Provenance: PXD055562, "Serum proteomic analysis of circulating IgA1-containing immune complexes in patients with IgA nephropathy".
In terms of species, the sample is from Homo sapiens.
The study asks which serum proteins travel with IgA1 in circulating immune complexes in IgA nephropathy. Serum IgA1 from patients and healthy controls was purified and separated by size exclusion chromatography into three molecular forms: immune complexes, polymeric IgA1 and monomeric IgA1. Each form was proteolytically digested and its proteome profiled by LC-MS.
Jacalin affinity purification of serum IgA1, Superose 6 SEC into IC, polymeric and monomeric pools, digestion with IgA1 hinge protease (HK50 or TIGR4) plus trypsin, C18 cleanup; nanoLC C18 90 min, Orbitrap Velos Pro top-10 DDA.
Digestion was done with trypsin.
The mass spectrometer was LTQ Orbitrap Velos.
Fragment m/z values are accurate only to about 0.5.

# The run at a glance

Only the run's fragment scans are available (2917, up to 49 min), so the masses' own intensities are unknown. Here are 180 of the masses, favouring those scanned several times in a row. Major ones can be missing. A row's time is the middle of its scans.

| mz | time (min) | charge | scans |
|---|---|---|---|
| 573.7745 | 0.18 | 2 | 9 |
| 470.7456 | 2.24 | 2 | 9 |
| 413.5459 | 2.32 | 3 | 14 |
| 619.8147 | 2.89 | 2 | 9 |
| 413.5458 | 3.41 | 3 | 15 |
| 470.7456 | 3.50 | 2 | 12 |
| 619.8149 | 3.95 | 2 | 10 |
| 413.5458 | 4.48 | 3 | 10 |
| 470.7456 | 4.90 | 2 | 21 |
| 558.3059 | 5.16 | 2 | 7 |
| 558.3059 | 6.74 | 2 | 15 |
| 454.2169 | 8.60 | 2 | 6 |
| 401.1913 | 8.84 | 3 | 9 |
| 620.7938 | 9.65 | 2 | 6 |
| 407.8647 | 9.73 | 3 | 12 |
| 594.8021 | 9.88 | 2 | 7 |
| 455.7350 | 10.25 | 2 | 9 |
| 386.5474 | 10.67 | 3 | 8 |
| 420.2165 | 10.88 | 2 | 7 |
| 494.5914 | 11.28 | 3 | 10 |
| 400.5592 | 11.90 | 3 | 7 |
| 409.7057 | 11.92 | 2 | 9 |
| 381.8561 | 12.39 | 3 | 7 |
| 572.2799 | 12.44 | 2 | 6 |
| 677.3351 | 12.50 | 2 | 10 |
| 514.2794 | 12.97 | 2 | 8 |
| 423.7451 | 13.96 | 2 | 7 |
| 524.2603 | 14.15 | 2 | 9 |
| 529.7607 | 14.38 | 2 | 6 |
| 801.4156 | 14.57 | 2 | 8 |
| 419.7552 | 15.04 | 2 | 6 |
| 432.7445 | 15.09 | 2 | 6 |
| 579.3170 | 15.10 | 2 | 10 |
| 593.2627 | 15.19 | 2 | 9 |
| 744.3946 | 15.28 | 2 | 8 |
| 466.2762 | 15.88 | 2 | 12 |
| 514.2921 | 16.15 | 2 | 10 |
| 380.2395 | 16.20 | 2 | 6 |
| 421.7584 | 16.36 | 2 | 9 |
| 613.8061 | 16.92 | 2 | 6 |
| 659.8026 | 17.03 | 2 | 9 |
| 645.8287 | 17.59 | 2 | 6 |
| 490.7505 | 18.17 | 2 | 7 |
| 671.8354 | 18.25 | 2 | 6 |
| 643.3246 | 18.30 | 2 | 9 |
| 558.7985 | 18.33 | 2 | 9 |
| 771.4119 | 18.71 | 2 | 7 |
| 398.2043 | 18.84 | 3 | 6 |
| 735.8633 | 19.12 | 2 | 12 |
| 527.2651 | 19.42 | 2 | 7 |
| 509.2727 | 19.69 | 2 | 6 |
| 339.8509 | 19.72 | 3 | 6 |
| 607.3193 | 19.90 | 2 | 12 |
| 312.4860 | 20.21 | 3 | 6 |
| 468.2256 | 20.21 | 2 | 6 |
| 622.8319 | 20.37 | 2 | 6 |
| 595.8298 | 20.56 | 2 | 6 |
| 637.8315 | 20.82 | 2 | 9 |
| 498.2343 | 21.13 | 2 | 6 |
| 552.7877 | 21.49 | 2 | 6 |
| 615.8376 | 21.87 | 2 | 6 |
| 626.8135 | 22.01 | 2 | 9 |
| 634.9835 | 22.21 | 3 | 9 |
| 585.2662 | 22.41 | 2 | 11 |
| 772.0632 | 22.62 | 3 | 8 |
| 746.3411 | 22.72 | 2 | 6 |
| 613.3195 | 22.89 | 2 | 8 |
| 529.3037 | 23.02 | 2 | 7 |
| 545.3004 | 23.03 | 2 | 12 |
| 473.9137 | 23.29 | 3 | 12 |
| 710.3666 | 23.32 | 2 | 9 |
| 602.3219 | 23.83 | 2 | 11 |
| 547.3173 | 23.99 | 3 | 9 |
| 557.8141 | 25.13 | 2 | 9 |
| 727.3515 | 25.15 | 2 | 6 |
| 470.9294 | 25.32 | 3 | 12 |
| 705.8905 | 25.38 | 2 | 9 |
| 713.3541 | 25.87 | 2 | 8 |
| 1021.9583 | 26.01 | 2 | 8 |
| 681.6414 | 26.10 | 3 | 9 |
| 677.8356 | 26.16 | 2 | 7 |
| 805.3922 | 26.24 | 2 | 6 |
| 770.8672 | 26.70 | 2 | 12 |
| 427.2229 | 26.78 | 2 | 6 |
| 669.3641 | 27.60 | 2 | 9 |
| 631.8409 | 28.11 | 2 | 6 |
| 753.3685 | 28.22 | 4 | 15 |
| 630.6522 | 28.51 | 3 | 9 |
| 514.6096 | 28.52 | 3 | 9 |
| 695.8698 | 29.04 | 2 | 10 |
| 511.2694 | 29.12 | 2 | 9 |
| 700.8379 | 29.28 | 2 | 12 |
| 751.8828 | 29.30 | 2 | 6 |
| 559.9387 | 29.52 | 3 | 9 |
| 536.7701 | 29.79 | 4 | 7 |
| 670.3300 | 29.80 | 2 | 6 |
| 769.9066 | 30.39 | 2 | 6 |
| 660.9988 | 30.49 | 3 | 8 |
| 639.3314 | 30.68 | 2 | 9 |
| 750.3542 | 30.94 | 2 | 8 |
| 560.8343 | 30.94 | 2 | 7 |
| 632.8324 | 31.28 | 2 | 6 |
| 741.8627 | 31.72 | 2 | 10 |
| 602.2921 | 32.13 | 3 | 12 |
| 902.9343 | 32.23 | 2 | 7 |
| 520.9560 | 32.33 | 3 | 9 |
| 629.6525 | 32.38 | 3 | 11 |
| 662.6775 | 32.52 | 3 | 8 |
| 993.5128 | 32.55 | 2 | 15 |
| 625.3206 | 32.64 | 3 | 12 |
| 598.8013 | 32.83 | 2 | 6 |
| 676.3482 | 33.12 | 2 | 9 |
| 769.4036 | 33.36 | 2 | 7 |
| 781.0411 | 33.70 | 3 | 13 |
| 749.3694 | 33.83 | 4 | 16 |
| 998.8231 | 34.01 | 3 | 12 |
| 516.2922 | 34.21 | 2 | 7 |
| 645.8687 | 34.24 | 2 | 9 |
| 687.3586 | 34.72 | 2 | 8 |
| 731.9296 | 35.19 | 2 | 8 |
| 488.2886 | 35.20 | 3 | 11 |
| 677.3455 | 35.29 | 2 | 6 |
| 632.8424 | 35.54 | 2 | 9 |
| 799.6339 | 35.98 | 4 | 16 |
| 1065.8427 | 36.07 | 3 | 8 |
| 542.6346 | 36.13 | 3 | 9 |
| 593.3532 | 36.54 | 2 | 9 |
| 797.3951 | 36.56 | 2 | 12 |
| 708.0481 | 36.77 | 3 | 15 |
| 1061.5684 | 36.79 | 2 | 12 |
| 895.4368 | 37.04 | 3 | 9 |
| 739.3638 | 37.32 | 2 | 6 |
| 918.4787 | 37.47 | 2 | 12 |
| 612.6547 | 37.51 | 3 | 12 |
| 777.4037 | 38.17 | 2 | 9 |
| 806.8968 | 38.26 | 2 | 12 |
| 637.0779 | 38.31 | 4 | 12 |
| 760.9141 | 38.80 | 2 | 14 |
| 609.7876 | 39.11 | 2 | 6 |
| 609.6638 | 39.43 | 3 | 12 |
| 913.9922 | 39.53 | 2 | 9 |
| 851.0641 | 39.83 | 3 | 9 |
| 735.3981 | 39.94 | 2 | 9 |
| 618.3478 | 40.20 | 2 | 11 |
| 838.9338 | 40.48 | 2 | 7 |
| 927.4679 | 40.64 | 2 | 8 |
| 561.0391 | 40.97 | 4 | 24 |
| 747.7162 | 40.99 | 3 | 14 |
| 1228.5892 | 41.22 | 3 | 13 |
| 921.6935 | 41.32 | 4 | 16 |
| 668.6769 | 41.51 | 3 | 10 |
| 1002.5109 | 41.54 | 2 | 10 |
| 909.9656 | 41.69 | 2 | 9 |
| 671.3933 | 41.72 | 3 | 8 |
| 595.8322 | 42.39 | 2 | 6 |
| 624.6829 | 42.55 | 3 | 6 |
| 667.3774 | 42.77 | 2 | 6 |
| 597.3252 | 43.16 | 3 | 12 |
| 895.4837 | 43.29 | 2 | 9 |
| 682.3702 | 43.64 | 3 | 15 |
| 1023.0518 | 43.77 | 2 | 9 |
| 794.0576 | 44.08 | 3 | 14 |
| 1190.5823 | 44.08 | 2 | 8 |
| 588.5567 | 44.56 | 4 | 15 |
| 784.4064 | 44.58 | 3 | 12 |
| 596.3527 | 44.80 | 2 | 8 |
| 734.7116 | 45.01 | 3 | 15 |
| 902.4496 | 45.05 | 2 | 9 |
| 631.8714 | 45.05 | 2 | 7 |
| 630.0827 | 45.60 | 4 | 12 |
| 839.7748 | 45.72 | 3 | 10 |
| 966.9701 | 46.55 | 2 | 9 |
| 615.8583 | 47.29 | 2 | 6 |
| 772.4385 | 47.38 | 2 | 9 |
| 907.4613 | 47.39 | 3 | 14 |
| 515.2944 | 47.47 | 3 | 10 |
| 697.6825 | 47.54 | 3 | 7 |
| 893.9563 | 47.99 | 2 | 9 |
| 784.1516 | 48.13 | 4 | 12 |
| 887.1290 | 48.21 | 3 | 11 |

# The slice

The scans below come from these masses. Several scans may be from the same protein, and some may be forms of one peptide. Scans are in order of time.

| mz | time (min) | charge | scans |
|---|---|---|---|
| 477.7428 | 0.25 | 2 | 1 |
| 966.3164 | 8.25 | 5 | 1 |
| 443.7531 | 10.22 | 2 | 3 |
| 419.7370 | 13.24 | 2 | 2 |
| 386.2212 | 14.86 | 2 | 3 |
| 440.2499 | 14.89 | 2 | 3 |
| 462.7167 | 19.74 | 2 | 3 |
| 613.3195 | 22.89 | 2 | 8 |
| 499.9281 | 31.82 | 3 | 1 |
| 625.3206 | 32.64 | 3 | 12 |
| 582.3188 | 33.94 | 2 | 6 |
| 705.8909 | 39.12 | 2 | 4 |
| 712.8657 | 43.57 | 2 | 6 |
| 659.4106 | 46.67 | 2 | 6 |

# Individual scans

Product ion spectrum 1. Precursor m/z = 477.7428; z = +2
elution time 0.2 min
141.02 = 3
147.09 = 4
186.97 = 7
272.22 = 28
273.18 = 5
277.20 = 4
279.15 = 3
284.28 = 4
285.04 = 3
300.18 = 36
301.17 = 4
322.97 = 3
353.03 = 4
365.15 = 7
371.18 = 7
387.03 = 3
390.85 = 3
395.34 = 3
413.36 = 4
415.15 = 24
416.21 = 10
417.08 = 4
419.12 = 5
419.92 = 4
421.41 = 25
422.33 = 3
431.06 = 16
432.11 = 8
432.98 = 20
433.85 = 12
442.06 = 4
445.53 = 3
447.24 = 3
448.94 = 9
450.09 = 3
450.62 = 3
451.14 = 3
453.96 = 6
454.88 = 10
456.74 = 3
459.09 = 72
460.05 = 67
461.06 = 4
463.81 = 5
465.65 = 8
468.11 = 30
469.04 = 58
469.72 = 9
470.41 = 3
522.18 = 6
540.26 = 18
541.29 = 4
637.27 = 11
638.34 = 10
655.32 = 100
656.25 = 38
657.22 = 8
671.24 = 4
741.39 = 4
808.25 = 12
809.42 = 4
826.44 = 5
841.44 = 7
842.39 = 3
Peptide: LWDQQHK
Est. probability: 0.95
Source protein: Plasma protease C1 inhibitor (SERPING1, P05155)
Peak labels:
141.02 = 3 (?)
147.09 = 4 (y(1))
186.97 = 7 (?)
272.22 = 28 (a(2))
273.18 = 5 (?)
277.20 = 4 (?)
279.15 = 3 (?)
284.28 = 4 (y(2))
285.04 = 3 (?)
300.18 = 36 (b(2))
301.17 = 4 (?)
322.97 = 3 (?)
353.03 = 4 (?)
365.15 = 7 (?)
371.18 = 7 (?)
387.03 = 3 (?)
390.85 = 3 (?)
395.34 = 3 (?)
413.36 = 4 (?)
415.15 = 24 (b(3))
416.21 = 10 (?)
417.08 = 4 (?)
419.12 = 5 (?)
419.92 = 4 (?)
421.41 = 25 (y(6)^2+)
422.33 = 3 (?)
431.06 = 16 (?)
432.11 = 8 (?)
432.98 = 20 (?)
433.85 = 12 (?)
442.06 = 4 (?)
445.53 = 3 (?)
447.24 = 3 (?)
448.94 = 9 (?)
450.09 = 3 (?)
450.62 = 3 (?)
451.14 = 3 (?)
453.96 = 6 (?)
454.88 = 10 (?)
456.74 = 3 (?)
459.09 = 72 (?)
460.05 = 67 (?)
461.06 = 4 (?)
463.81 = 5 (?)
465.65 = 8 (?)
468.11 = 30 (?)
469.04 = 58 (precursor-18^2+)
469.72 = 9 (precursor-17^2+)
470.41 = 3 (?)
522.18 = 6 (?)
540.26 = 18 (y(4))
541.29 = 4 (y(4) M+1)
637.27 = 11 (y(5)-18)
638.34 = 10 (?)
655.32 = 100 (y(5))
656.25 = 38 (y(5) M+1)
657.22 = 8 (?)
671.24 = 4 (b(5))
741.39 = 4 (?)
808.25 = 12 (b(6))
809.42 = 4 (b(6) M+1)
826.44 = 5 (?)
841.44 = 7 (y(6))
842.39 = 3 (y(6) M+1)

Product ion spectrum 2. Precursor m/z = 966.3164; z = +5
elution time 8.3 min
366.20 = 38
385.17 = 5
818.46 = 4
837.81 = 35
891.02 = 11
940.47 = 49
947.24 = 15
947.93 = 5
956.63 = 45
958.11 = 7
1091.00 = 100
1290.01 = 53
Peptide: MYCLQWLLPVLLIPKPLNPALWFSHSMFMGFYLLSFLLER
Est. probability: 0.60
Source protein: Apoptosis inducing factor BLCAP (BLCAP, P62952), if the peptide is right
Peak labels:
366.20 = 38 (?)
385.17 = 5 (?)
818.46 = 4 (y(13)^2+)
837.81 = 35 (?)
891.02 = 11 (?)
940.47 = 49 (?)
947.24 = 15 (?)
947.93 = 5 (?)
956.63 = 45 (?)
958.11 = 7 (?)
1091.00 = 100 (?)
1290.01 = 53 (?)

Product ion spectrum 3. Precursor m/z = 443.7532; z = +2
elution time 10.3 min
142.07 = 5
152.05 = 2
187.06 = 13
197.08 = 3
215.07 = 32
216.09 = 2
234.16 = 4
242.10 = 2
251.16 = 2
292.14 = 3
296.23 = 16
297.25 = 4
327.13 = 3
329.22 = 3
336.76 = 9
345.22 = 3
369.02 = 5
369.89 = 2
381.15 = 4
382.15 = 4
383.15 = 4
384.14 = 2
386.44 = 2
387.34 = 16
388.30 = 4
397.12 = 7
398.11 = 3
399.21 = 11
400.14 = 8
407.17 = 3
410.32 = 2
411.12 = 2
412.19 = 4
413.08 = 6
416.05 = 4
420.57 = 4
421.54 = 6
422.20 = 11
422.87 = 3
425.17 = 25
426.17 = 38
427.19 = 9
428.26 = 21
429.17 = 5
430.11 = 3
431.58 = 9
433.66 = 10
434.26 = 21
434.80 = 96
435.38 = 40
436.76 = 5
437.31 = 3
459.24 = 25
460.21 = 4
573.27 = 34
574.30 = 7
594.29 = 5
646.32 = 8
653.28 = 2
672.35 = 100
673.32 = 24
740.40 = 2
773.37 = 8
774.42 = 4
Peptide: LTVNPQSK
Est. probability: 0.99
Source protein: Inter-alpha-trypsin inhibitor heavy chain H1 (ITIH1, P19827)
Peak labels:
142.07 = 5 (?)
152.05 = 2 (?)
187.06 = 13 (a(2))
197.08 = 3 (b(2)-18)
215.07 = 32 (b(2))
216.09 = 2 (?)
234.16 = 4 (y(2))
242.10 = 2 (?)
251.16 = 2 (?)
292.14 = 3 (?)
296.23 = 16 (b(3)-18)
297.25 = 4 (?)
327.13 = 3 (?)
329.22 = 3 (?)
336.76 = 9 (y(6)^2+)
345.22 = 3 (y(3)-17)
369.02 = 5 (?)
369.89 = 2 (?)
381.15 = 4 (?)
382.15 = 4 (?)
383.15 = 4 (?)
384.14 = 2 (?)
386.44 = 2 (?)
387.34 = 16 (y(7)^2+)
388.30 = 4 (?)
397.12 = 7 (?)
398.11 = 3 (?)
399.21 = 11 (?)
400.14 = 8 (?)
407.17 = 3 (?)
410.32 = 2 (b(4)-18)
411.12 = 2 (b(4)-17)
412.19 = 4 (?)
413.08 = 6 (?)
416.05 = 4 (?)
420.57 = 4 (?)
421.54 = 6 (?)
422.20 = 11 (?)
422.87 = 3 (?)
425.17 = 25 (?)
426.17 = 38 (?)
427.19 = 9 (?)
428.26 = 21 (b(4))
429.17 = 5 (b(4) M+1)
430.11 = 3 (?)
431.58 = 9 (?)
433.66 = 10 (?)
434.26 = 21 (?)
434.80 = 96 (precursor-18^2+)
435.38 = 40 (?)
436.76 = 5 (?)
437.31 = 3 (?)
459.24 = 25 (y(4))
460.21 = 4 (y(4) M+1)
573.27 = 34 (y(5))
574.30 = 7 (y(5) M+1)
594.29 = 5 (?)
646.32 = 8 (?)
653.28 = 2 (b(6))
672.35 = 100 (y(6))
673.32 = 24 (y(6) M+1)
740.40 = 2 (b(7))
773.37 = 8 (y(7))
774.42 = 4 (y(7) M+1)

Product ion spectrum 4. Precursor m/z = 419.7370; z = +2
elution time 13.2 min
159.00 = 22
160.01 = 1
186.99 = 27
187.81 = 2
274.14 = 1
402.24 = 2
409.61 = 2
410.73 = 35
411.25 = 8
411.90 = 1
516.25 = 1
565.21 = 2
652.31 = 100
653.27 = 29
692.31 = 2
Peptide: SVSTAVFK
Est. probability: 0.70
Source protein: Bestrophin-2a (BEST2, Q8NFU1), if the peptide is right
Peak labels:
159.00 = 22 (a(2))
160.01 = 1 (?)
186.99 = 27 (b(2))
187.81 = 2 (?)
274.14 = 1 (b(3))
402.24 = 2 (?)
409.61 = 2 (?)
410.73 = 35 (precursor-18^2+)
411.25 = 8 (?)
411.90 = 1 (?)
516.25 = 1 (?)
565.21 = 2 (y(5))
652.31 = 100 (y(6))
653.27 = 29 (y(6) M+1)
692.31 = 2 (b(7))

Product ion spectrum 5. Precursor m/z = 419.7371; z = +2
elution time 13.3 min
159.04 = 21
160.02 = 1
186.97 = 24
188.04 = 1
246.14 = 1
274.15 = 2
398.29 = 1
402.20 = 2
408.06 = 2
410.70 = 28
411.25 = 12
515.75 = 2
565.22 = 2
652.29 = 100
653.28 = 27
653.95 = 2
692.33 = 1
Peptide: SVSTAVFK
Est. probability: 0.70
Source protein: Bestrophin-2a (BEST2, Q8NFU1), if the peptide is right
Peak labels:
159.04 = 21 (a(2))
160.02 = 1 (?)
186.97 = 24 (b(2))
188.04 = 1 (?)
246.14 = 1 (?)
274.15 = 2 (?)
398.29 = 1 (?)
402.20 = 2 (?)
408.06 = 2 (?)
410.70 = 28 (precursor-18^2+)
411.25 = 12 (?)
515.75 = 2 (?)
565.22 = 2 (?)
652.29 = 100 (y(6))
653.28 = 27 (y(6) M+1)
653.95 = 2 (?)
692.33 = 1 (b(7))

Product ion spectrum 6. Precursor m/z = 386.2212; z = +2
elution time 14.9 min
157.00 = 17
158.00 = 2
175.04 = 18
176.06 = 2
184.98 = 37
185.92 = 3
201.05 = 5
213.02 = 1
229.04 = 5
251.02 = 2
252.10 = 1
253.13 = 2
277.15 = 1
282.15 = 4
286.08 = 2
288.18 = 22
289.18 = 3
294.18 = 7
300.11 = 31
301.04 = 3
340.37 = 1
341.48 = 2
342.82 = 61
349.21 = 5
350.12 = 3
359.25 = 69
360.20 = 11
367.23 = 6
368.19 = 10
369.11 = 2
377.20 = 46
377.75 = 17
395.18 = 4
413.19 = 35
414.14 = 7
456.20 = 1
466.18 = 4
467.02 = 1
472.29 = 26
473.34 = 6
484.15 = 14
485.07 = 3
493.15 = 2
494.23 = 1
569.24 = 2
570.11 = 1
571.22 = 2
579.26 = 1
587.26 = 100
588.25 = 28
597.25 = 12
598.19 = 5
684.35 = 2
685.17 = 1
Peptide: SPDLAIR
Est. probability: 0.99
Source protein: Plasma protease C1 inhibitor (SERPING1, P05155)
Peak labels:
157.00 = 17 (a(2) or y(1)-18)
158.00 = 2 (?)
175.04 = 18 (y(1))
176.06 = 2 (?)
184.98 = 37 (b(2))
185.92 = 3 (?)
201.05 = 5 (?)
213.02 = 1 (?)
229.04 = 5 (?)
251.02 = 2 (?)
252.10 = 1 (?)
253.13 = 2 (?)
277.15 = 1 (?)
282.15 = 4 (b(3)-18)
286.08 = 2 (?)
288.18 = 22 (y(2))
289.18 = 3 (?)
294.18 = 7 (y(5)^2+)
300.11 = 31 (b(3))
301.04 = 3 (?)
340.37 = 1 (?)
341.48 = 2 (?)
342.82 = 61 (y(6)^2+)
349.21 = 5 (?)
350.12 = 3 (?)
359.25 = 69 (y(3))
360.20 = 11 (y(3) M+1)
367.23 = 6 (?)
368.19 = 10 (?)
369.11 = 2 (?)
377.20 = 46 (precursor-18^2+)
377.75 = 17 (?)
395.18 = 4 (b(4)-18)
413.19 = 35 (b(4))
414.14 = 7 (b(4) M+1)
456.20 = 1 (?)
466.18 = 4 (b(5)-18)
467.02 = 1 (b(5)-18 M+1)
472.29 = 26 (y(4))
473.34 = 6 (y(4) M+1)
484.15 = 14 (b(5))
485.07 = 3 (b(5) M+1)
493.15 = 2 (?)
494.23 = 1 (?)
569.24 = 2 (?)
570.11 = 1 (?)
571.22 = 2 (?)
579.26 = 1 (?)
587.26 = 100 (y(5))
588.25 = 28 (y(5) M+1)
597.25 = 12 (b(6))
598.19 = 5 (b(6) M+1)
684.35 = 2 (?)
685.17 = 1 (?)

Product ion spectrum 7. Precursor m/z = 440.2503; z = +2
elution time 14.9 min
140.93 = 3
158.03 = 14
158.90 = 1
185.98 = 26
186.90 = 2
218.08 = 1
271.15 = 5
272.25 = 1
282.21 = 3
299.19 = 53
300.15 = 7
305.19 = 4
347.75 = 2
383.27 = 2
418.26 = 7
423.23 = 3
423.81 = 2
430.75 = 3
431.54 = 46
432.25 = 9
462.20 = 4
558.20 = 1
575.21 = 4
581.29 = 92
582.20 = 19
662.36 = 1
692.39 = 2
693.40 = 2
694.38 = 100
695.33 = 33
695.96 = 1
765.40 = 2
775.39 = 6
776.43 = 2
Peptide: NAIYLSAK
Est. probability: 0.99
Source protein: Plasma protease C1 inhibitor (SERPING1, P05155)
Peak labels:
140.93 = 3 (?)
158.03 = 14 (a(2))
158.90 = 1 (?)
185.98 = 26 (b(2))
186.90 = 2 (?)
218.08 = 1 (y(2))
271.15 = 5 (a(3))
272.25 = 1 (?)
282.21 = 3 (b(3)-17)
299.19 = 53 (b(3))
300.15 = 7 (?)
305.19 = 4 (y(3))
347.75 = 2 (?)
383.27 = 2 (y(7)^2+)
418.26 = 7 (y(4))
423.23 = 3 (?)
423.81 = 2 (?)
430.75 = 3 (?)
431.54 = 46 (precursor-18^2+)
432.25 = 9 (?)
462.20 = 4 (b(4))
558.20 = 1 (?)
575.21 = 4 (b(5))
581.29 = 92 (y(5))
582.20 = 19 (y(5) M+1)
662.36 = 1 (b(6))
692.39 = 2 (?)
693.40 = 2 (?)
694.38 = 100 (y(6))
695.33 = 33 (y(6) M+1)
695.96 = 1 (?)
765.40 = 2 (?)
775.39 = 6 (?)
776.43 = 2 (?)

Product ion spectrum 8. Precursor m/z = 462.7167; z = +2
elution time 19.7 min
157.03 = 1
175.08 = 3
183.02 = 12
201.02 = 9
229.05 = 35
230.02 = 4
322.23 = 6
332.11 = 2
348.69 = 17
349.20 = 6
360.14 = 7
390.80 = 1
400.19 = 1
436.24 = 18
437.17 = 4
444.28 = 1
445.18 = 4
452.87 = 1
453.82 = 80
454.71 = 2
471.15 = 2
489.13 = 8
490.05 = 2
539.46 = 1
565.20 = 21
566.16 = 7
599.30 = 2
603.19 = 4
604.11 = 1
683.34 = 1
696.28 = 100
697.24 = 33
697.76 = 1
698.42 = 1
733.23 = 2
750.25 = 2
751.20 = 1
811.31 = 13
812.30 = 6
Peptide: LDMENFR
Est. probability: 0.99
Source protein: Inter-alpha-trypsin inhibitor heavy chain H2 (ITIH2, P19823)
Peak labels:
157.03 = 1 (?)
175.08 = 3 (y(1))
183.02 = 12 (?)
201.02 = 9 (a(2))
229.05 = 35 (b(2))
230.02 = 4 (?)
322.23 = 6 (y(2))
332.11 = 2 (?)
348.69 = 17 (y(5)^2+)
349.20 = 6 (?)
360.14 = 7 (b(3))
390.80 = 1 (?)
400.19 = 1 (?)
436.24 = 18 (y(3))
437.17 = 4 (y(3) M+1)
444.28 = 1 (?)
445.18 = 4 (?)
452.87 = 1 (?)
453.82 = 80 (precursor-18^2+)
454.71 = 2 (?)
471.15 = 2 (b(4)-18)
489.13 = 8 (b(4))
490.05 = 2 (b(4) M+1)
539.46 = 1 (?)
565.20 = 21 (y(4))
566.16 = 7 (y(4) M+1)
599.30 = 2 (?)
603.19 = 4 (b(5))
604.11 = 1 (b(5) M+1)
683.34 = 1 (?)
696.28 = 100 (y(5))
697.24 = 33 (y(5) M+1)
697.76 = 1 (?)
698.42 = 1 (?)
733.23 = 2 (?)
750.25 = 2 (b(6))
751.20 = 1 (b(6) M+1)
811.31 = 13 (y(6))
812.30 = 6 (y(6) M+1)

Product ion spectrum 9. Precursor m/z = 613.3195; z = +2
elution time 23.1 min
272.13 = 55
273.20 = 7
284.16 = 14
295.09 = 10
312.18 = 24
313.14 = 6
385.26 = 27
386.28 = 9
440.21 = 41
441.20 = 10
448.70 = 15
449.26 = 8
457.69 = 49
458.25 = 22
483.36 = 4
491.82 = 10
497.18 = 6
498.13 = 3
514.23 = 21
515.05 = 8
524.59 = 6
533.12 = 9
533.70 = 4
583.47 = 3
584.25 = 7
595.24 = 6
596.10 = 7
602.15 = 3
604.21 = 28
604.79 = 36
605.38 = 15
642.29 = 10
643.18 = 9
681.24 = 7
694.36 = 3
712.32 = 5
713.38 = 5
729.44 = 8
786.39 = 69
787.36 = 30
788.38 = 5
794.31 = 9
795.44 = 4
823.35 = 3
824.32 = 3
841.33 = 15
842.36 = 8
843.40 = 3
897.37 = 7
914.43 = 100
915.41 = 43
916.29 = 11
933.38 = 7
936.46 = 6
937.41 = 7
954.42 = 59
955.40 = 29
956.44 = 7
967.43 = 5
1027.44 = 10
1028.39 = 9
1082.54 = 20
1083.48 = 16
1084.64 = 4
Peptide: PGERGSQEIPR
Est. probability: 0.99
Source protein: Transmembrane protein 200C (TMEM200C, A6NKL6)
Peak labels:
272.13 = 55 (y(2))
273.20 = 7 (?)
284.16 = 14 (b(3))
295.09 = 10 (?)
312.18 = 24 (?)
313.14 = 6 (?)
385.26 = 27 (y(3))
386.28 = 9 (y(3) M+1)
440.21 = 41 (b(4))
441.20 = 10 (b(4) M+1)
448.70 = 15 (?)
449.26 = 8 (?)
457.69 = 49 (?)
458.25 = 22 (?)
483.36 = 4 (?)
491.82 = 10 (?)
497.18 = 6 (b(5))
498.13 = 3 (?)
514.23 = 21 (y(4))
515.05 = 8 (y(4) M+1)
524.59 = 6 (?)
533.12 = 9 (?)
533.70 = 4 (?)
583.47 = 3 (?)
584.25 = 7 (b(6))
595.24 = 6 (?)
596.10 = 7 (?)
602.15 = 3 (?)
604.21 = 28 (precursor-18^2+)
604.79 = 36 (?)
605.38 = 15 (?)
642.29 = 10 (y(5))
643.18 = 9 (?)
681.24 = 7 (?)
694.36 = 3 (b(7)-18)
712.32 = 5 (?)
713.38 = 5 (?)
729.44 = 8 (y(6))
786.39 = 69 (y(7))
787.36 = 30 (y(7) M+1)
788.38 = 5 (?)
794.31 = 9 (?)
795.44 = 4 (?)
823.35 = 3 (b(8)-18)
824.32 = 3 (b(8)-17)
841.33 = 15 (b(8))
842.36 = 8 (b(8) M+1)
843.40 = 3 (?)
897.37 = 7 (?)
914.43 = 100 (?)
915.41 = 43 (?)
916.29 = 11 (?)
933.38 = 7 (?)
936.46 = 6 (b(9)-18)
937.41 = 7 (b(9)-17)
954.42 = 59 (b(9))
955.40 = 29 (b(9) M+1)
956.44 = 7 (?)
967.43 = 5 (?)
1027.44 = 10 (?)
1028.39 = 9 (?)
1082.54 = 20 (?)
1083.48 = 16 (?)
1084.64 = 4 (?)

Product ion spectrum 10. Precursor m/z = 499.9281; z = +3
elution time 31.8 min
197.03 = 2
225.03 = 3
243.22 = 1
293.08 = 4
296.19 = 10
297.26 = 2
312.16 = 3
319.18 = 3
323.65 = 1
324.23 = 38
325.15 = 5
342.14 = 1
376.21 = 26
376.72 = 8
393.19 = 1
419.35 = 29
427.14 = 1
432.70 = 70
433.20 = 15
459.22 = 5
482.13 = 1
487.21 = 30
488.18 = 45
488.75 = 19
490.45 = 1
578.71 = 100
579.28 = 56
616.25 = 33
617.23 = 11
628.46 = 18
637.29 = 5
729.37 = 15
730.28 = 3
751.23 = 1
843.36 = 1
Peptide: ELVYELNPLDHR
Est. probability: 0.99
Source protein: Complement C4-B (C4B, P0C0L5) (or a close relative)
Peak labels:
197.03 = 2 (?)
225.03 = 3 (b(2)-18)
243.22 = 1 (?)
293.08 = 4 (?)
296.19 = 10 (?)
297.26 = 2 (?)
312.16 = 3 (y(2))
319.18 = 3 (y(5)^2+)
323.65 = 1 (?)
324.23 = 38 (b(3)-18)
325.15 = 5 (?)
342.14 = 1 (?)
376.21 = 26 (y(6)^2+)
376.72 = 8 (?)
393.19 = 1 (?)
419.35 = 29 (y(10)^3+)
427.14 = 1 (?)
432.70 = 70 (y(7)^2+)
433.20 = 15 (?)
459.22 = 5 (?)
482.13 = 1 (?)
487.21 = 30 (b(4)-18)
488.18 = 45 (?)
488.75 = 19 (y(8)-17^2+ or y(8)-18^2+)
490.45 = 1 (?)
578.71 = 100 (y(9)^2+)
579.28 = 56 (?)
616.25 = 33 (b(5)-18)
617.23 = 11 (b(5)-18 M+1)
628.46 = 18 (y(10)^2+)
637.29 = 5 (y(5))
729.37 = 15 (b(6)-18)
730.28 = 3 (b(6)-18 M+1)
751.23 = 1 (?)
843.36 = 1 (?)

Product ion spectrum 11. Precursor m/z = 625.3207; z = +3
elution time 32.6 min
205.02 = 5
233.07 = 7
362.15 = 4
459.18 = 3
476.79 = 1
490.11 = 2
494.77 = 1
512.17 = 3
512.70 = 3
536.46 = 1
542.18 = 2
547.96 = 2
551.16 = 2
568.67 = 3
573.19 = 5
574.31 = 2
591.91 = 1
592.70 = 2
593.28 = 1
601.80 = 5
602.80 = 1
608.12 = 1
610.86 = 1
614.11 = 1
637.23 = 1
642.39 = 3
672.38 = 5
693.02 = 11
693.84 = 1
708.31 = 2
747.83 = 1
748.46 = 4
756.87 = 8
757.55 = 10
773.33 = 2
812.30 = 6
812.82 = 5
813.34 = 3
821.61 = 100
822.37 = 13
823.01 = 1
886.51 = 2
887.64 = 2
Compared with scan 3, the neutral mass is about 987.45 Da heavier. The peaks in common include that scan's y(4), y(5), y(6) and y(7).
Peptide: TMEQFTIHLTVNPQSK
Est. probability: 0.99
Source protein: Inter-alpha-trypsin inhibitor heavy chain H1 (ITIH1, P19827)
Peak labels:
205.02 = 5 (a(2))
233.07 = 7 (b(2))
362.15 = 4 (?)
459.18 = 3 (y(4))
476.79 = 1 (?)
490.11 = 2 (b(4))
494.77 = 1 (?)
512.17 = 3 (y(9)^2+)
512.70 = 3 (?)
536.46 = 1 (?)
542.18 = 2 (?)
547.96 = 2 (?)
551.16 = 2 (?)
568.67 = 3 (y(10)^2+)
573.19 = 5 (y(5))
574.31 = 2 (y(5) M+1)
591.91 = 1 (?)
592.70 = 2 (?)
593.28 = 1 (?)
601.80 = 5 (b(10)^2+)
602.80 = 1 (?)
608.12 = 1 (?)
610.86 = 1 (?)
614.11 = 1 (?)
637.23 = 1 (?)
642.39 = 3 (b(11)-18^2+)
672.38 = 5 (y(6))
693.02 = 11 (y(12)^2+)
693.84 = 1 (?)
708.31 = 2 (?)
747.83 = 1 (?)
748.46 = 4 (?)
756.87 = 8 (?)
757.55 = 10 (?)
773.33 = 2 (y(7))
812.30 = 6 (?)
812.82 = 5 (?)
813.34 = 3 (?)
821.61 = 100 (y(14)^2+)
822.37 = 13 (?)
823.01 = 1 (?)
886.51 = 2 (?)
887.64 = 2 (?)

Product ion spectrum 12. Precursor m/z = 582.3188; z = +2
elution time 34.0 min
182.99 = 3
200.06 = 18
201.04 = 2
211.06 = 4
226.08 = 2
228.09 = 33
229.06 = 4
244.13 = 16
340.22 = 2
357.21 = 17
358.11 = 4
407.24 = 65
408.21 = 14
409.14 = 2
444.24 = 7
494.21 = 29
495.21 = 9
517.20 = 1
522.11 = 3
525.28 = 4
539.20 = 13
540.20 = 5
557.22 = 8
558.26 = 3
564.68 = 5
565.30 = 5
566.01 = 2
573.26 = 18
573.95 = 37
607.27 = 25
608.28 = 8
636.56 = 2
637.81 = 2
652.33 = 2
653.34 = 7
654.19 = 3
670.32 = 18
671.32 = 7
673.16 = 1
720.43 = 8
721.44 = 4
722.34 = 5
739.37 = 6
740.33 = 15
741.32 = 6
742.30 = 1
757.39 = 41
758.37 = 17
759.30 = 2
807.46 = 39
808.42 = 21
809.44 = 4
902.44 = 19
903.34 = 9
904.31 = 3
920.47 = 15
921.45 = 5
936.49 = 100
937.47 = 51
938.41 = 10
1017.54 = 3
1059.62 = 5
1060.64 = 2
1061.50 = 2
Peptide: NLESILSYPK
Est. probability: 0.99
Source protein: Plasma protease C1 inhibitor (SERPING1, P05155)
Peak labels:
182.99 = 3 (?)
200.06 = 18 (a(2))
201.04 = 2 (?)
211.06 = 4 (b(2)-17)
226.08 = 2 (y(2)-18)
228.09 = 33 (b(2))
229.06 = 4 (?)
244.13 = 16 (y(2))
340.22 = 2 (b(3)-17)
357.21 = 17 (b(3))
358.11 = 4 (b(3) M+1)
407.24 = 65 (y(3))
408.21 = 14 (y(3) M+1)
409.14 = 2 (?)
444.24 = 7 (b(4))
494.21 = 29 (y(4))
495.21 = 9 (y(4) M+1)
517.20 = 1 (?)
522.11 = 3 (?)
525.28 = 4 (y(9)^2+)
539.20 = 13 (b(5)-18)
540.20 = 5 (?)
557.22 = 8 (b(5))
558.26 = 3 (b(5) M+1)
564.68 = 5 (?)
565.30 = 5 (?)
566.01 = 2 (?)
573.26 = 18 (precursor-18^2+)
573.95 = 37 (?)
607.27 = 25 (y(5))
608.28 = 8 (y(5) M+1)
636.56 = 2 (?)
637.81 = 2 (?)
652.33 = 2 (b(6)-18)
653.34 = 7 (b(6)-17)
654.19 = 3 (b(6)-17 M+1)
670.32 = 18 (b(6))
671.32 = 7 (b(6) M+1)
673.16 = 1 (?)
720.43 = 8 (y(6))
721.44 = 4 (y(6) M+1)
722.34 = 5 (?)
739.37 = 6 (b(7)-18)
740.33 = 15 (b(7)-17)
741.32 = 6 (b(7)-17 M+1)
742.30 = 1 (?)
757.39 = 41 (b(7))
758.37 = 17 (b(7) M+1)
759.30 = 2 (?)
807.46 = 39 (y(7))
808.42 = 21 (y(7) M+1)
809.44 = 4 (?)
902.44 = 19 (b(8)-18)
903.34 = 9 (b(8)-18 M+1)
904.31 = 3 (?)
920.47 = 15 (b(8))
921.45 = 5 (b(8) M+1)
936.49 = 100 (y(8))
937.47 = 51 (y(8) M+1)
938.41 = 10 (?)
1017.54 = 3 (b(9))
1059.62 = 5 (?)
1060.64 = 2 (?)
1061.50 = 2 (?)

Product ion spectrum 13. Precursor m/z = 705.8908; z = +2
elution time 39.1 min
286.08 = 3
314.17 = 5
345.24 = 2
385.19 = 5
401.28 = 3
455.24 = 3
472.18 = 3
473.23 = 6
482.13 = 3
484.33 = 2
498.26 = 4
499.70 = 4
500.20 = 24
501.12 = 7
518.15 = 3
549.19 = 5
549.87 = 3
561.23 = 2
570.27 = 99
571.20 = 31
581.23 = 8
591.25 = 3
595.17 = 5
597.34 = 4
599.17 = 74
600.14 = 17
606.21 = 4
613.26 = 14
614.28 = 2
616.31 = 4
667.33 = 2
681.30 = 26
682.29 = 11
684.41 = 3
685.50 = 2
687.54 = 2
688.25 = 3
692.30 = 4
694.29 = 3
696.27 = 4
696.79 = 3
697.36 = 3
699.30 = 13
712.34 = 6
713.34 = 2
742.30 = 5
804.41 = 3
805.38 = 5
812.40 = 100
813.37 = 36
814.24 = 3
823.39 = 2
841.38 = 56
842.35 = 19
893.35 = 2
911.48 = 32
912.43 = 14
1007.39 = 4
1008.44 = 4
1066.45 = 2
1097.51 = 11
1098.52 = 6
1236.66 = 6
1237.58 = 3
Peptide: VDVWVIEPQGLR
Est. probability: 0.99
Source protein: Inter-alpha-trypsin inhibitor heavy chain H2 (ITIH2, P19823)
Peak labels:
286.08 = 3 (a(3))
314.17 = 5 (b(3))
345.24 = 2 (y(3))
385.19 = 5 (?)
401.28 = 3 (?)
455.24 = 3 (y(4)-18)
472.18 = 3 (a(4))
473.23 = 6 (y(4))
482.13 = 3 (b(4)-18)
484.33 = 2 (?)
498.26 = 4 (?)
499.70 = 4 (?)
500.20 = 24 (b(4))
501.12 = 7 (b(4) M+1)
518.15 = 3 (?)
549.19 = 5 (?)
549.87 = 3 (?)
561.23 = 2 (?)
570.27 = 99 (y(5))
571.20 = 31 (y(5) M+1)
581.23 = 8 (b(5)-18)
591.25 = 3 (?)
595.17 = 5 (?)
597.34 = 4 (?)
599.17 = 74 (b(5))
600.14 = 17 (b(5) M+1)
606.21 = 4 (?)
613.26 = 14 (?)
614.28 = 2 (?)
616.31 = 4 (?)
667.33 = 2 (?)
681.30 = 26 (y(6)-18)
682.29 = 11 (?)
684.41 = 3 (?)
685.50 = 2 (?)
687.54 = 2 (?)
688.25 = 3 (?)
692.30 = 4 (?)
694.29 = 3 (b(6)-18)
696.27 = 4 (?)
696.79 = 3 (precursor-18^2+)
697.36 = 3 (?)
699.30 = 13 (y(6))
712.34 = 6 (b(6))
713.34 = 2 (b(6) M+1)
742.30 = 5 (?)
804.41 = 3 (?)
805.38 = 5 (?)
812.40 = 100 (y(7))
813.37 = 36 (y(7) M+1)
814.24 = 3 (?)
823.39 = 2 (b(7)-18)
841.38 = 56 (b(7))
842.35 = 19 (b(7) M+1)
893.35 = 2 (?)
911.48 = 32 (y(8))
912.43 = 14 (y(8) M+1)
1007.39 = 4 (?)
1008.44 = 4 (?)
1066.45 = 2 (b(9))
1097.51 = 11 (y(9))
1098.52 = 6 (y(9) M+1)
1236.66 = 6 (b(11))
1237.58 = 3 (b(11) M+1)

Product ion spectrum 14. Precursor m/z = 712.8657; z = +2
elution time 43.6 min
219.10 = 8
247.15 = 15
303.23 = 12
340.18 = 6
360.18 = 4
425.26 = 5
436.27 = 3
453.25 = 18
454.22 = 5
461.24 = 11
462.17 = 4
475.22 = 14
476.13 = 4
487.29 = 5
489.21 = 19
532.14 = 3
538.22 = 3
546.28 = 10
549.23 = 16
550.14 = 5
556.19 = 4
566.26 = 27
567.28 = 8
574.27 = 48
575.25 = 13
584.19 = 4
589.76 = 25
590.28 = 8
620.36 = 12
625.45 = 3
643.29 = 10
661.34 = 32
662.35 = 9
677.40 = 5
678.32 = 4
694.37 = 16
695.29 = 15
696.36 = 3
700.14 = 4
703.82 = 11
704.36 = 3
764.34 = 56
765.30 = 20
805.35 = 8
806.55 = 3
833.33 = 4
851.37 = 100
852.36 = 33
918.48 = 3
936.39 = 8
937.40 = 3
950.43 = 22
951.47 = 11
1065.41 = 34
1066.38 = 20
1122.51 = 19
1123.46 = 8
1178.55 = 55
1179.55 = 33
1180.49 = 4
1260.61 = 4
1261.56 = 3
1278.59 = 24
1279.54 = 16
Peptide: FVIDVSGSMWGVK
Est. probability: 0.99
Source protein: Inter-alpha-trypsin inhibitor heavy chain H2 (ITIH2, P19823)
Peak labels:
219.10 = 8 (a(2))
247.15 = 15 (b(2))
303.23 = 12 (y(3))
340.18 = 6 (?)
360.18 = 4 (b(3))
425.26 = 5 (?)
436.27 = 3 (?)
453.25 = 18 (?)
454.22 = 5 (?)
461.24 = 11 (?)
462.17 = 4 (?)
475.22 = 14 (b(4))
476.13 = 4 (b(4) M+1)
487.29 = 5 (?)
489.21 = 19 (y(4))
532.14 = 3 (?)
538.22 = 3 (?)
546.28 = 10 (a(5))
549.23 = 16 (?)
550.14 = 5 (?)
556.19 = 4 (b(5)-18)
566.26 = 27 (?)
567.28 = 8 (?)
574.27 = 48 (b(5))
575.25 = 13 (b(5) M+1)
584.19 = 4 (?)
589.76 = 25 (y(11)^2+)
590.28 = 8 (?)
620.36 = 12 (y(5))
625.45 = 3 (?)
643.29 = 10 (b(6)-18)
661.34 = 32 (b(6))
662.35 = 9 (b(6) M+1)
677.40 = 5 (?)
678.32 = 4 (?)
694.37 = 16 (?)
695.29 = 15 (?)
696.36 = 3 (?)
700.14 = 4 (?)
703.82 = 11 (precursor-18^2+)
704.36 = 3 (?)
764.34 = 56 (y(7))
765.30 = 20 (y(7) M+1)
805.35 = 8 (b(8))
806.55 = 3 (b(8) M+1)
833.33 = 4 (y(8)-18)
851.37 = 100 (y(8))
852.36 = 33 (y(8) M+1)
918.48 = 3 (b(9)-18)
936.39 = 8 (b(9))
937.40 = 3 (b(9) M+1)
950.43 = 22 (y(9))
951.47 = 11 (y(9) M+1)
1065.41 = 34 (y(10))
1066.38 = 20 (y(10) M+1)
1122.51 = 19 (b(10))
1123.46 = 8 (b(10) M+1)
1178.55 = 55 (y(11))
1179.55 = 33 (?)
1180.49 = 4 (?)
1260.61 = 4 (?)
1261.56 = 3 (?)
1278.59 = 24 (b(12))
1279.54 = 16 (b(12) M+1)

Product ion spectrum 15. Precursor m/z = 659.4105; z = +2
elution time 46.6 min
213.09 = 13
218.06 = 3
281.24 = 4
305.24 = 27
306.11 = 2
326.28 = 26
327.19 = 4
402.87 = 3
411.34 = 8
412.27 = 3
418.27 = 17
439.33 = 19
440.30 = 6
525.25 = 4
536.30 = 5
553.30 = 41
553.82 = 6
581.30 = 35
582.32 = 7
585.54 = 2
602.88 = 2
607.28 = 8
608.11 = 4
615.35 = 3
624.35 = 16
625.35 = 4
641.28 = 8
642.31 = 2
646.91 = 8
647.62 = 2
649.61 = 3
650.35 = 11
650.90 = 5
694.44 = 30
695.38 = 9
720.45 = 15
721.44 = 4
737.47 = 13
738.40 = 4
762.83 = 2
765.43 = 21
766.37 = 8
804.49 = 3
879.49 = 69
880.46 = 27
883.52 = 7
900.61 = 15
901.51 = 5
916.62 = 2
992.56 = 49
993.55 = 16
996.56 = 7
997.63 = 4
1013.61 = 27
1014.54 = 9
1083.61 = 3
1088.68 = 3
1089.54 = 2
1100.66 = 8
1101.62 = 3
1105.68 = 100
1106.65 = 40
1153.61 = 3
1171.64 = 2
Compared with scan 7, this peptide measures about 438.32 Da heavier. The peaks in common include that scan's y(2), y(3), y(4), y(5) and y(6). Moved by the same mass: scan 7's b(2) to 624.35 (b(6) here), b(3) to 737.47 (b(7) here), b(4) to 900.61 (b(8) here), b(5) to 1013.61 (b(9) here), b(6) to 1100.66 (b(10) here).
Peptide: LVLLNAIYLSAK
Est. probability: 0.99
Source protein: Plasma protease C1 inhibitor (SERPING1, P05155)
Peak labels:
213.09 = 13 (b(2))
218.06 = 3 (y(2))
281.24 = 4 (?)
305.24 = 27 (y(3))
306.11 = 2 (?)
326.28 = 26 (b(3))
327.19 = 4 (?)
402.87 = 3 (?)
411.34 = 8 (a(4))
412.27 = 3 (?)
418.27 = 17 (y(4))
439.33 = 19 (b(4))
440.30 = 6 (?)
525.25 = 4 (?)
536.30 = 5 (b(5)-17)
553.30 = 41 (b(5) or y(10)^2+)
553.82 = 6 (?)
581.30 = 35 (y(5))
582.32 = 7 (y(5) M+1)
585.54 = 2 (?)
602.88 = 2 (y(11)^2+)
607.28 = 8 (b(6)-17)
608.11 = 4 (b(6)-17 M+1)
615.35 = 3 (?)
624.35 = 16 (b(6))
625.35 = 4 (b(6) M+1)
641.28 = 8 (?)
642.31 = 2 (?)
646.91 = 8 (?)
647.62 = 2 (?)
649.61 = 3 (?)
650.35 = 11 (precursor-18^2+)
650.90 = 5 (?)
694.44 = 30 (y(6))
695.38 = 9 (y(6) M+1)
720.45 = 15 (b(7)-17)
721.44 = 4 (b(7)-17 M+1)
737.47 = 13 (b(7))
738.40 = 4 (b(7) M+1)
762.83 = 2 (?)
765.43 = 21 (y(7))
766.37 = 8 (y(7) M+1)
804.49 = 3 (?)
879.49 = 69 (y(8))
880.46 = 27 (y(8) M+1)
883.52 = 7 (b(8)-17)
900.61 = 15 (b(8))
901.51 = 5 (b(8) M+1)
916.62 = 2 (?)
992.56 = 49 (y(9))
993.55 = 16 (y(9) M+1)
996.56 = 7 (b(9)-17)
997.63 = 4 (b(9)-17 M+1)
1013.61 = 27 (b(9))
1014.54 = 9 (b(9) M+1)
1083.61 = 3 (b(10)-17)
1088.68 = 3 (y(10)-17)
1089.54 = 2 (y(10)-17 M+1)
1100.66 = 8 (b(10))
1101.62 = 3 (b(10) M+1)
1105.68 = 100 (y(10))
1106.65 = 40 (y(10) M+1)
1153.61 = 3 (b(11)-18)
1171.64 = 2 (b(11))

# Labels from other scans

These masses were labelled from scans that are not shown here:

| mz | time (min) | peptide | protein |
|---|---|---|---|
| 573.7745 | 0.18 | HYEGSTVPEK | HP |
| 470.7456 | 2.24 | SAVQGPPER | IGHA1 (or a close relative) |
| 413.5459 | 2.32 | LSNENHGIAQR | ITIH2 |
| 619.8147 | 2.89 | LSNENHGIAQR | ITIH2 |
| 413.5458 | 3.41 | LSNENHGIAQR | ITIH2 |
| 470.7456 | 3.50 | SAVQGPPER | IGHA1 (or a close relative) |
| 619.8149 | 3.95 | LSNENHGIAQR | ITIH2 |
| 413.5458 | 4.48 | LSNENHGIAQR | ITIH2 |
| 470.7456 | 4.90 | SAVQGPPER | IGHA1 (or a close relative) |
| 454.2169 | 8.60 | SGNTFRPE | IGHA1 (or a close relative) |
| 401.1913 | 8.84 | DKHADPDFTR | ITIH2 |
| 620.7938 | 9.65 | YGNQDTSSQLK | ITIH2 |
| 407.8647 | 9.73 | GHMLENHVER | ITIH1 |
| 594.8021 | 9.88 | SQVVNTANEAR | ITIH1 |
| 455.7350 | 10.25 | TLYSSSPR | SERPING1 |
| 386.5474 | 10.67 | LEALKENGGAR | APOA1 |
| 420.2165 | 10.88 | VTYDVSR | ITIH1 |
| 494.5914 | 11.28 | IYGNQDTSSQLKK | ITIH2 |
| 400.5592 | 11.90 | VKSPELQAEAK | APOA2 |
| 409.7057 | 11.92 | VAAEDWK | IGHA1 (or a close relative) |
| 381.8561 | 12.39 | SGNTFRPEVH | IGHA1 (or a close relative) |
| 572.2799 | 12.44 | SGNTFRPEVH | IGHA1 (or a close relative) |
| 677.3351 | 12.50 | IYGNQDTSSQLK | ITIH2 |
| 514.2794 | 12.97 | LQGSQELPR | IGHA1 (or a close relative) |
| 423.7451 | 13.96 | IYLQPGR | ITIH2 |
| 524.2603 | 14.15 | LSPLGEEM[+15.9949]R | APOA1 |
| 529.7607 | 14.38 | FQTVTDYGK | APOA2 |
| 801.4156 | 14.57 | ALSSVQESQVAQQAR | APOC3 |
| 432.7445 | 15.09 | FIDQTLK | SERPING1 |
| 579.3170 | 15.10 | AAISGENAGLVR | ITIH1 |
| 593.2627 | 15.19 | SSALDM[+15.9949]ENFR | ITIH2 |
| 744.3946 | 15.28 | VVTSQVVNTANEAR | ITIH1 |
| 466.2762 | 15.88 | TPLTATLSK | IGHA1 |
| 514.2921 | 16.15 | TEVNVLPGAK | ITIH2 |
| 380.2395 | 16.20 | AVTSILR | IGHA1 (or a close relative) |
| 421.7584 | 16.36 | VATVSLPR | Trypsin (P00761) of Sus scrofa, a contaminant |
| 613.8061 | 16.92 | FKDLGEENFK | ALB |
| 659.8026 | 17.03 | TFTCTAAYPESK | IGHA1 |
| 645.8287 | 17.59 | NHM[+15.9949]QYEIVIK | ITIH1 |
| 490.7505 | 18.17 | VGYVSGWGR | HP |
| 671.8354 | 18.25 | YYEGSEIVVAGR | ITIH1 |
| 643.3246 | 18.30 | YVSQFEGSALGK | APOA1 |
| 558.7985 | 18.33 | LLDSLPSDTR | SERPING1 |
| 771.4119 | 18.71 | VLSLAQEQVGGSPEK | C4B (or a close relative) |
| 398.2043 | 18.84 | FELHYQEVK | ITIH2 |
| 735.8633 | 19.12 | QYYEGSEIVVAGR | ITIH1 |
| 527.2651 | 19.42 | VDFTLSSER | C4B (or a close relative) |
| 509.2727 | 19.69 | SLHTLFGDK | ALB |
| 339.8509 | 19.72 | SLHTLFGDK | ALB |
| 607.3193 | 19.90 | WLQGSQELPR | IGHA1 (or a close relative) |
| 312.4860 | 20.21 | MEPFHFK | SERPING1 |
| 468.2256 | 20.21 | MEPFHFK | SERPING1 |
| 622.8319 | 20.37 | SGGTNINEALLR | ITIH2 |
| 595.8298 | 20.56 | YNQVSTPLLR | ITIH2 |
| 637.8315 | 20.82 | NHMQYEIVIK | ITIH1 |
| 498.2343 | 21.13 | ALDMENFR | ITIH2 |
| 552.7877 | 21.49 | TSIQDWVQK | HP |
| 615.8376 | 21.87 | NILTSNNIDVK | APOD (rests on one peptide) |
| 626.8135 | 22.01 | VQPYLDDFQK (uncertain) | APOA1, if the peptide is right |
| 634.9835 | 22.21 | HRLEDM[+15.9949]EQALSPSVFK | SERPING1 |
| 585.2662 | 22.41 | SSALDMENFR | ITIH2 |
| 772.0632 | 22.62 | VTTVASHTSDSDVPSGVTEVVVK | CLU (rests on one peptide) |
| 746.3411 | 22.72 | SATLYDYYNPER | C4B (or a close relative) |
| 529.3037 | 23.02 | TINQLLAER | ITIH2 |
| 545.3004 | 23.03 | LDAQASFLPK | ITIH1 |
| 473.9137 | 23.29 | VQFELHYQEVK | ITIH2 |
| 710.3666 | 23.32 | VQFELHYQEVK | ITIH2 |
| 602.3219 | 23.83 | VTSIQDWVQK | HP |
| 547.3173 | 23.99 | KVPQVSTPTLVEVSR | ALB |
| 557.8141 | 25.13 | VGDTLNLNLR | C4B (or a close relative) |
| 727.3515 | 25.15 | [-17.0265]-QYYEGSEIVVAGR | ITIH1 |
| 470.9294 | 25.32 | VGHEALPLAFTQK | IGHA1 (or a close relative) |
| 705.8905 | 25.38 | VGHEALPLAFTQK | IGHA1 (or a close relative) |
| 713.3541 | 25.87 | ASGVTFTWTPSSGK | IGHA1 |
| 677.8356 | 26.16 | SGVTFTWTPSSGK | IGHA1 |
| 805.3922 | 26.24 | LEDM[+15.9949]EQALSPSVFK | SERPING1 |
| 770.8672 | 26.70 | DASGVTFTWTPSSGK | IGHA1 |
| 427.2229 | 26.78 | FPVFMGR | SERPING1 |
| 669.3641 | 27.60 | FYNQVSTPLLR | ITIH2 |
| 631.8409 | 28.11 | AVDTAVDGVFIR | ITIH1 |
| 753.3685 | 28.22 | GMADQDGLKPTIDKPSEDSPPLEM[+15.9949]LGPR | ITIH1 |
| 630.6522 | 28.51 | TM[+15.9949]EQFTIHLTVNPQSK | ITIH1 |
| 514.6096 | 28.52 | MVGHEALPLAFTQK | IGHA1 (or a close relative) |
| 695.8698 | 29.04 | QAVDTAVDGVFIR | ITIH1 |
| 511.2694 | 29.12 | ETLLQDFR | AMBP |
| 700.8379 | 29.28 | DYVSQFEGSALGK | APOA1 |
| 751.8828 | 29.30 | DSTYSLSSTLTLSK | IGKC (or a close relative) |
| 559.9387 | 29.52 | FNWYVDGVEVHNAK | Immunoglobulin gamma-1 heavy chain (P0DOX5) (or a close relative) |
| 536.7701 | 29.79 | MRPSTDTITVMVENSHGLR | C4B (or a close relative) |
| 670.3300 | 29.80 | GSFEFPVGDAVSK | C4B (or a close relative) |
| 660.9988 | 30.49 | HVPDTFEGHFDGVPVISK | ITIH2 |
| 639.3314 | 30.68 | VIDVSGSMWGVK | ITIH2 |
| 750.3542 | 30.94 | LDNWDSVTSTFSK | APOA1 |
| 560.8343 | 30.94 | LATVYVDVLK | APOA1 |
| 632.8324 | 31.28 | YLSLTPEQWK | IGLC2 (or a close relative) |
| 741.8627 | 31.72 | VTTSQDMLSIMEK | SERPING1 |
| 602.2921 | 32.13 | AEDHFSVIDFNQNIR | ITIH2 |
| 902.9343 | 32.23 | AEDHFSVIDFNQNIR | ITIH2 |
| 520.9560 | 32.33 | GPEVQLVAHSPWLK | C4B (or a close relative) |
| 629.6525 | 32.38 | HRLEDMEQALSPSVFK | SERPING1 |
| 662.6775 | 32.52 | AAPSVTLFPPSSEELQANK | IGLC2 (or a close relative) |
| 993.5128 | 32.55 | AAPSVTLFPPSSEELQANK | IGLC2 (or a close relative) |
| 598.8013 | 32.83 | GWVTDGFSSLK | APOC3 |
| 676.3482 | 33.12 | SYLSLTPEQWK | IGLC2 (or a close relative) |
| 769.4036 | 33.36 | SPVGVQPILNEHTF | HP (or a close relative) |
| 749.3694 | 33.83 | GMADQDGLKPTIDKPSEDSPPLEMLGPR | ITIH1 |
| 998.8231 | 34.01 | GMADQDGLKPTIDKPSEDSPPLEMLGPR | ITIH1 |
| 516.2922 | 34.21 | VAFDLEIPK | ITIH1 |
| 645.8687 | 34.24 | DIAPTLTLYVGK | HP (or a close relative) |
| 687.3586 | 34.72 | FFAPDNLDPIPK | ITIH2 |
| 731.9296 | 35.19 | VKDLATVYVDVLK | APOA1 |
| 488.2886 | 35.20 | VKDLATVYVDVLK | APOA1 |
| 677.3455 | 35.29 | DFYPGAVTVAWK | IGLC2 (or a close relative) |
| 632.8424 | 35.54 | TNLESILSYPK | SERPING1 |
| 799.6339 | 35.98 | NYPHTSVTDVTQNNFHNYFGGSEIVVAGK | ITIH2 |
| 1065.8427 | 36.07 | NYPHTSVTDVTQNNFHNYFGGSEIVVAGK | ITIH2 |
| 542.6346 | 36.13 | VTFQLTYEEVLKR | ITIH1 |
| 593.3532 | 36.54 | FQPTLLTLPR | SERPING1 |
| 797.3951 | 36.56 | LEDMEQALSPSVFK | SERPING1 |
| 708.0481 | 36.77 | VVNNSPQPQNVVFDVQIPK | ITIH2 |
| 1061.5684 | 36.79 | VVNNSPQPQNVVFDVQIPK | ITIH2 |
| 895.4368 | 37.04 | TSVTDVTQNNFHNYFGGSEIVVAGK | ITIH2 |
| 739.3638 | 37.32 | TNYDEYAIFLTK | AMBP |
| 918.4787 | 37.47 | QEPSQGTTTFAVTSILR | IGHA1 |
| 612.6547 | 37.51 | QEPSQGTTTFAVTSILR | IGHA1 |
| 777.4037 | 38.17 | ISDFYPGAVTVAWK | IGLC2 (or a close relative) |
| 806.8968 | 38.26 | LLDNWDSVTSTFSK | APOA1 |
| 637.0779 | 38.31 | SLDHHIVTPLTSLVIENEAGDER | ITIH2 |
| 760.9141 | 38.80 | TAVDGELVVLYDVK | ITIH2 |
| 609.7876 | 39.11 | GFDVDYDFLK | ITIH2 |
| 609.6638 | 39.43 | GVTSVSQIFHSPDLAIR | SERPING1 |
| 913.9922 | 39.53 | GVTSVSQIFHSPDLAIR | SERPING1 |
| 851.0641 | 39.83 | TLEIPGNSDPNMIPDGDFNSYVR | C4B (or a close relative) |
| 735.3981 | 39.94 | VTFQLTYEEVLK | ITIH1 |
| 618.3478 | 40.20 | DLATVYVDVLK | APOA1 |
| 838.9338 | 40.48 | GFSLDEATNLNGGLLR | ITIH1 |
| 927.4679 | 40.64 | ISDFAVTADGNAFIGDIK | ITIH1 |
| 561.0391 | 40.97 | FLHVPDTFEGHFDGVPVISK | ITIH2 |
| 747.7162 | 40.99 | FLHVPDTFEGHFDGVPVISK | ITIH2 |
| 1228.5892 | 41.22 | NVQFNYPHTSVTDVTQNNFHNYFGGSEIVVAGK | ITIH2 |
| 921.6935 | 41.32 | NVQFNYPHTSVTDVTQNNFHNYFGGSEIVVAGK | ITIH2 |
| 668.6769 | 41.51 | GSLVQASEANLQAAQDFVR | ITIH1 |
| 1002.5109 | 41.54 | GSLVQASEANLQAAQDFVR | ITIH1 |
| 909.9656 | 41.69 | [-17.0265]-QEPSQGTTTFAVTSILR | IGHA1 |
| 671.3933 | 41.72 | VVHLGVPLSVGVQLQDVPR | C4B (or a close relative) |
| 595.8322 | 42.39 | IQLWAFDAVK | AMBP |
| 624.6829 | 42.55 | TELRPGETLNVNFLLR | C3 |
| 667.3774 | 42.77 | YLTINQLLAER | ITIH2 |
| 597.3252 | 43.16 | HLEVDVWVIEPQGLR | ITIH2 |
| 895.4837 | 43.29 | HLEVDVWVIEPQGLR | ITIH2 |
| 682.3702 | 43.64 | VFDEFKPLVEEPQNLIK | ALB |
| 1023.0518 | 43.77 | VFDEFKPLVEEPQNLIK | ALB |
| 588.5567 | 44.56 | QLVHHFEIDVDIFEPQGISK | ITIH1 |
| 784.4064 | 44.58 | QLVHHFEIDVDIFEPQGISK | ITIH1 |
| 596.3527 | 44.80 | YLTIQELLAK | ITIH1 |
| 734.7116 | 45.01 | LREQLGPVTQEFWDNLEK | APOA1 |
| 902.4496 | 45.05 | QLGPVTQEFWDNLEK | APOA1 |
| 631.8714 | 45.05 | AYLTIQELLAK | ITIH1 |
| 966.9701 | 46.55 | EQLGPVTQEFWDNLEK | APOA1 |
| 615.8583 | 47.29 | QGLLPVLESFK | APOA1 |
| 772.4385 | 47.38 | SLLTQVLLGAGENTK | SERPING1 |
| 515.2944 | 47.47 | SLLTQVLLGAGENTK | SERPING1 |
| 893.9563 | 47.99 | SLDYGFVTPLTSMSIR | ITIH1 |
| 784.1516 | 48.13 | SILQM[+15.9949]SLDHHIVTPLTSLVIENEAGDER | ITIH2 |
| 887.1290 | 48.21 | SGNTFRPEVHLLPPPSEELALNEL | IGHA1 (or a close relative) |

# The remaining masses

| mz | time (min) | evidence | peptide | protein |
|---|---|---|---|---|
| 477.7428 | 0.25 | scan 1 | LWDQQHK | SERPING1 |
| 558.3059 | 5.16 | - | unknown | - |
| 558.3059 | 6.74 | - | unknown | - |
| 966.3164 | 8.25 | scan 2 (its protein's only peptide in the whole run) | MYCLQWLLPVLLIPKPLNPALWFSHSMFMGFYLLSFLLER (uncertain) | BLCAP, if the peptide is right (rests on one peptide) |
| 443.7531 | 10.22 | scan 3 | LTVNPQSK | ITIH1 |
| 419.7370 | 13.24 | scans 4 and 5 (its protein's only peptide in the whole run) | SVSTAVFK (uncertain) | BEST2, if the peptide is right (rests on one peptide) |
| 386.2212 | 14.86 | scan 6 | SPDLAIR | SERPING1 |
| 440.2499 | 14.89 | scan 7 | NAIYLSAK | SERPING1 |
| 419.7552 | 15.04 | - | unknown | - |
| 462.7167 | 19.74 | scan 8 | LDMENFR | ITIH2 |
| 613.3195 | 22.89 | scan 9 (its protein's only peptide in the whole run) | PGERGSQEIPR | TMEM200C (rests on one peptide) |
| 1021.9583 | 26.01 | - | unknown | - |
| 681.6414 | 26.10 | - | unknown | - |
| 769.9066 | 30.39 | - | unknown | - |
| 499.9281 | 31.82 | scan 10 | ELVYELNPLDHR | C4B (or a close relative) |
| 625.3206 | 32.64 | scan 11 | TMEQFTIHLTVNPQSK | ITIH1 |
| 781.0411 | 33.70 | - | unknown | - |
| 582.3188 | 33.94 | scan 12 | NLESILSYPK | SERPING1 |
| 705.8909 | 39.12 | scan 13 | VDVWVIEPQGLR | ITIH2 |
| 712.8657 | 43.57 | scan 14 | FVIDVSGSMWGVK | ITIH2 |
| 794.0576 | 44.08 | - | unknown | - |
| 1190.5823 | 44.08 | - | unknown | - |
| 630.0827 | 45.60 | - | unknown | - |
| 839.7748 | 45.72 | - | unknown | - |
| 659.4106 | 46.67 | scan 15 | LVLLNAIYLSAK | SERPING1 |
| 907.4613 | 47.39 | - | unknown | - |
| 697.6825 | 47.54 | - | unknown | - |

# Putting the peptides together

- Scans 1, 6, 7, 12 and 15: 5 peptides of Plasma protease C1 inhibitor (SERPING1, P05155). These scans cover residues 192-201, 227-233, 287-298 and 481-487 of its 500 residues.
- Scans 3 and 11: 2 peptides of Inter-alpha-trypsin inhibitor heavy chain H1 (ITIH1, P19827). These scans cover residues 142-157 of its 911 residues.
- Scans 8, 13 and 14: 3 peptides of Inter-alpha-trypsin inhibitor heavy chain H2 (ITIH2, P19823). These scans cover residues 160-166, 211-222 and 313-325 of its 946 residues.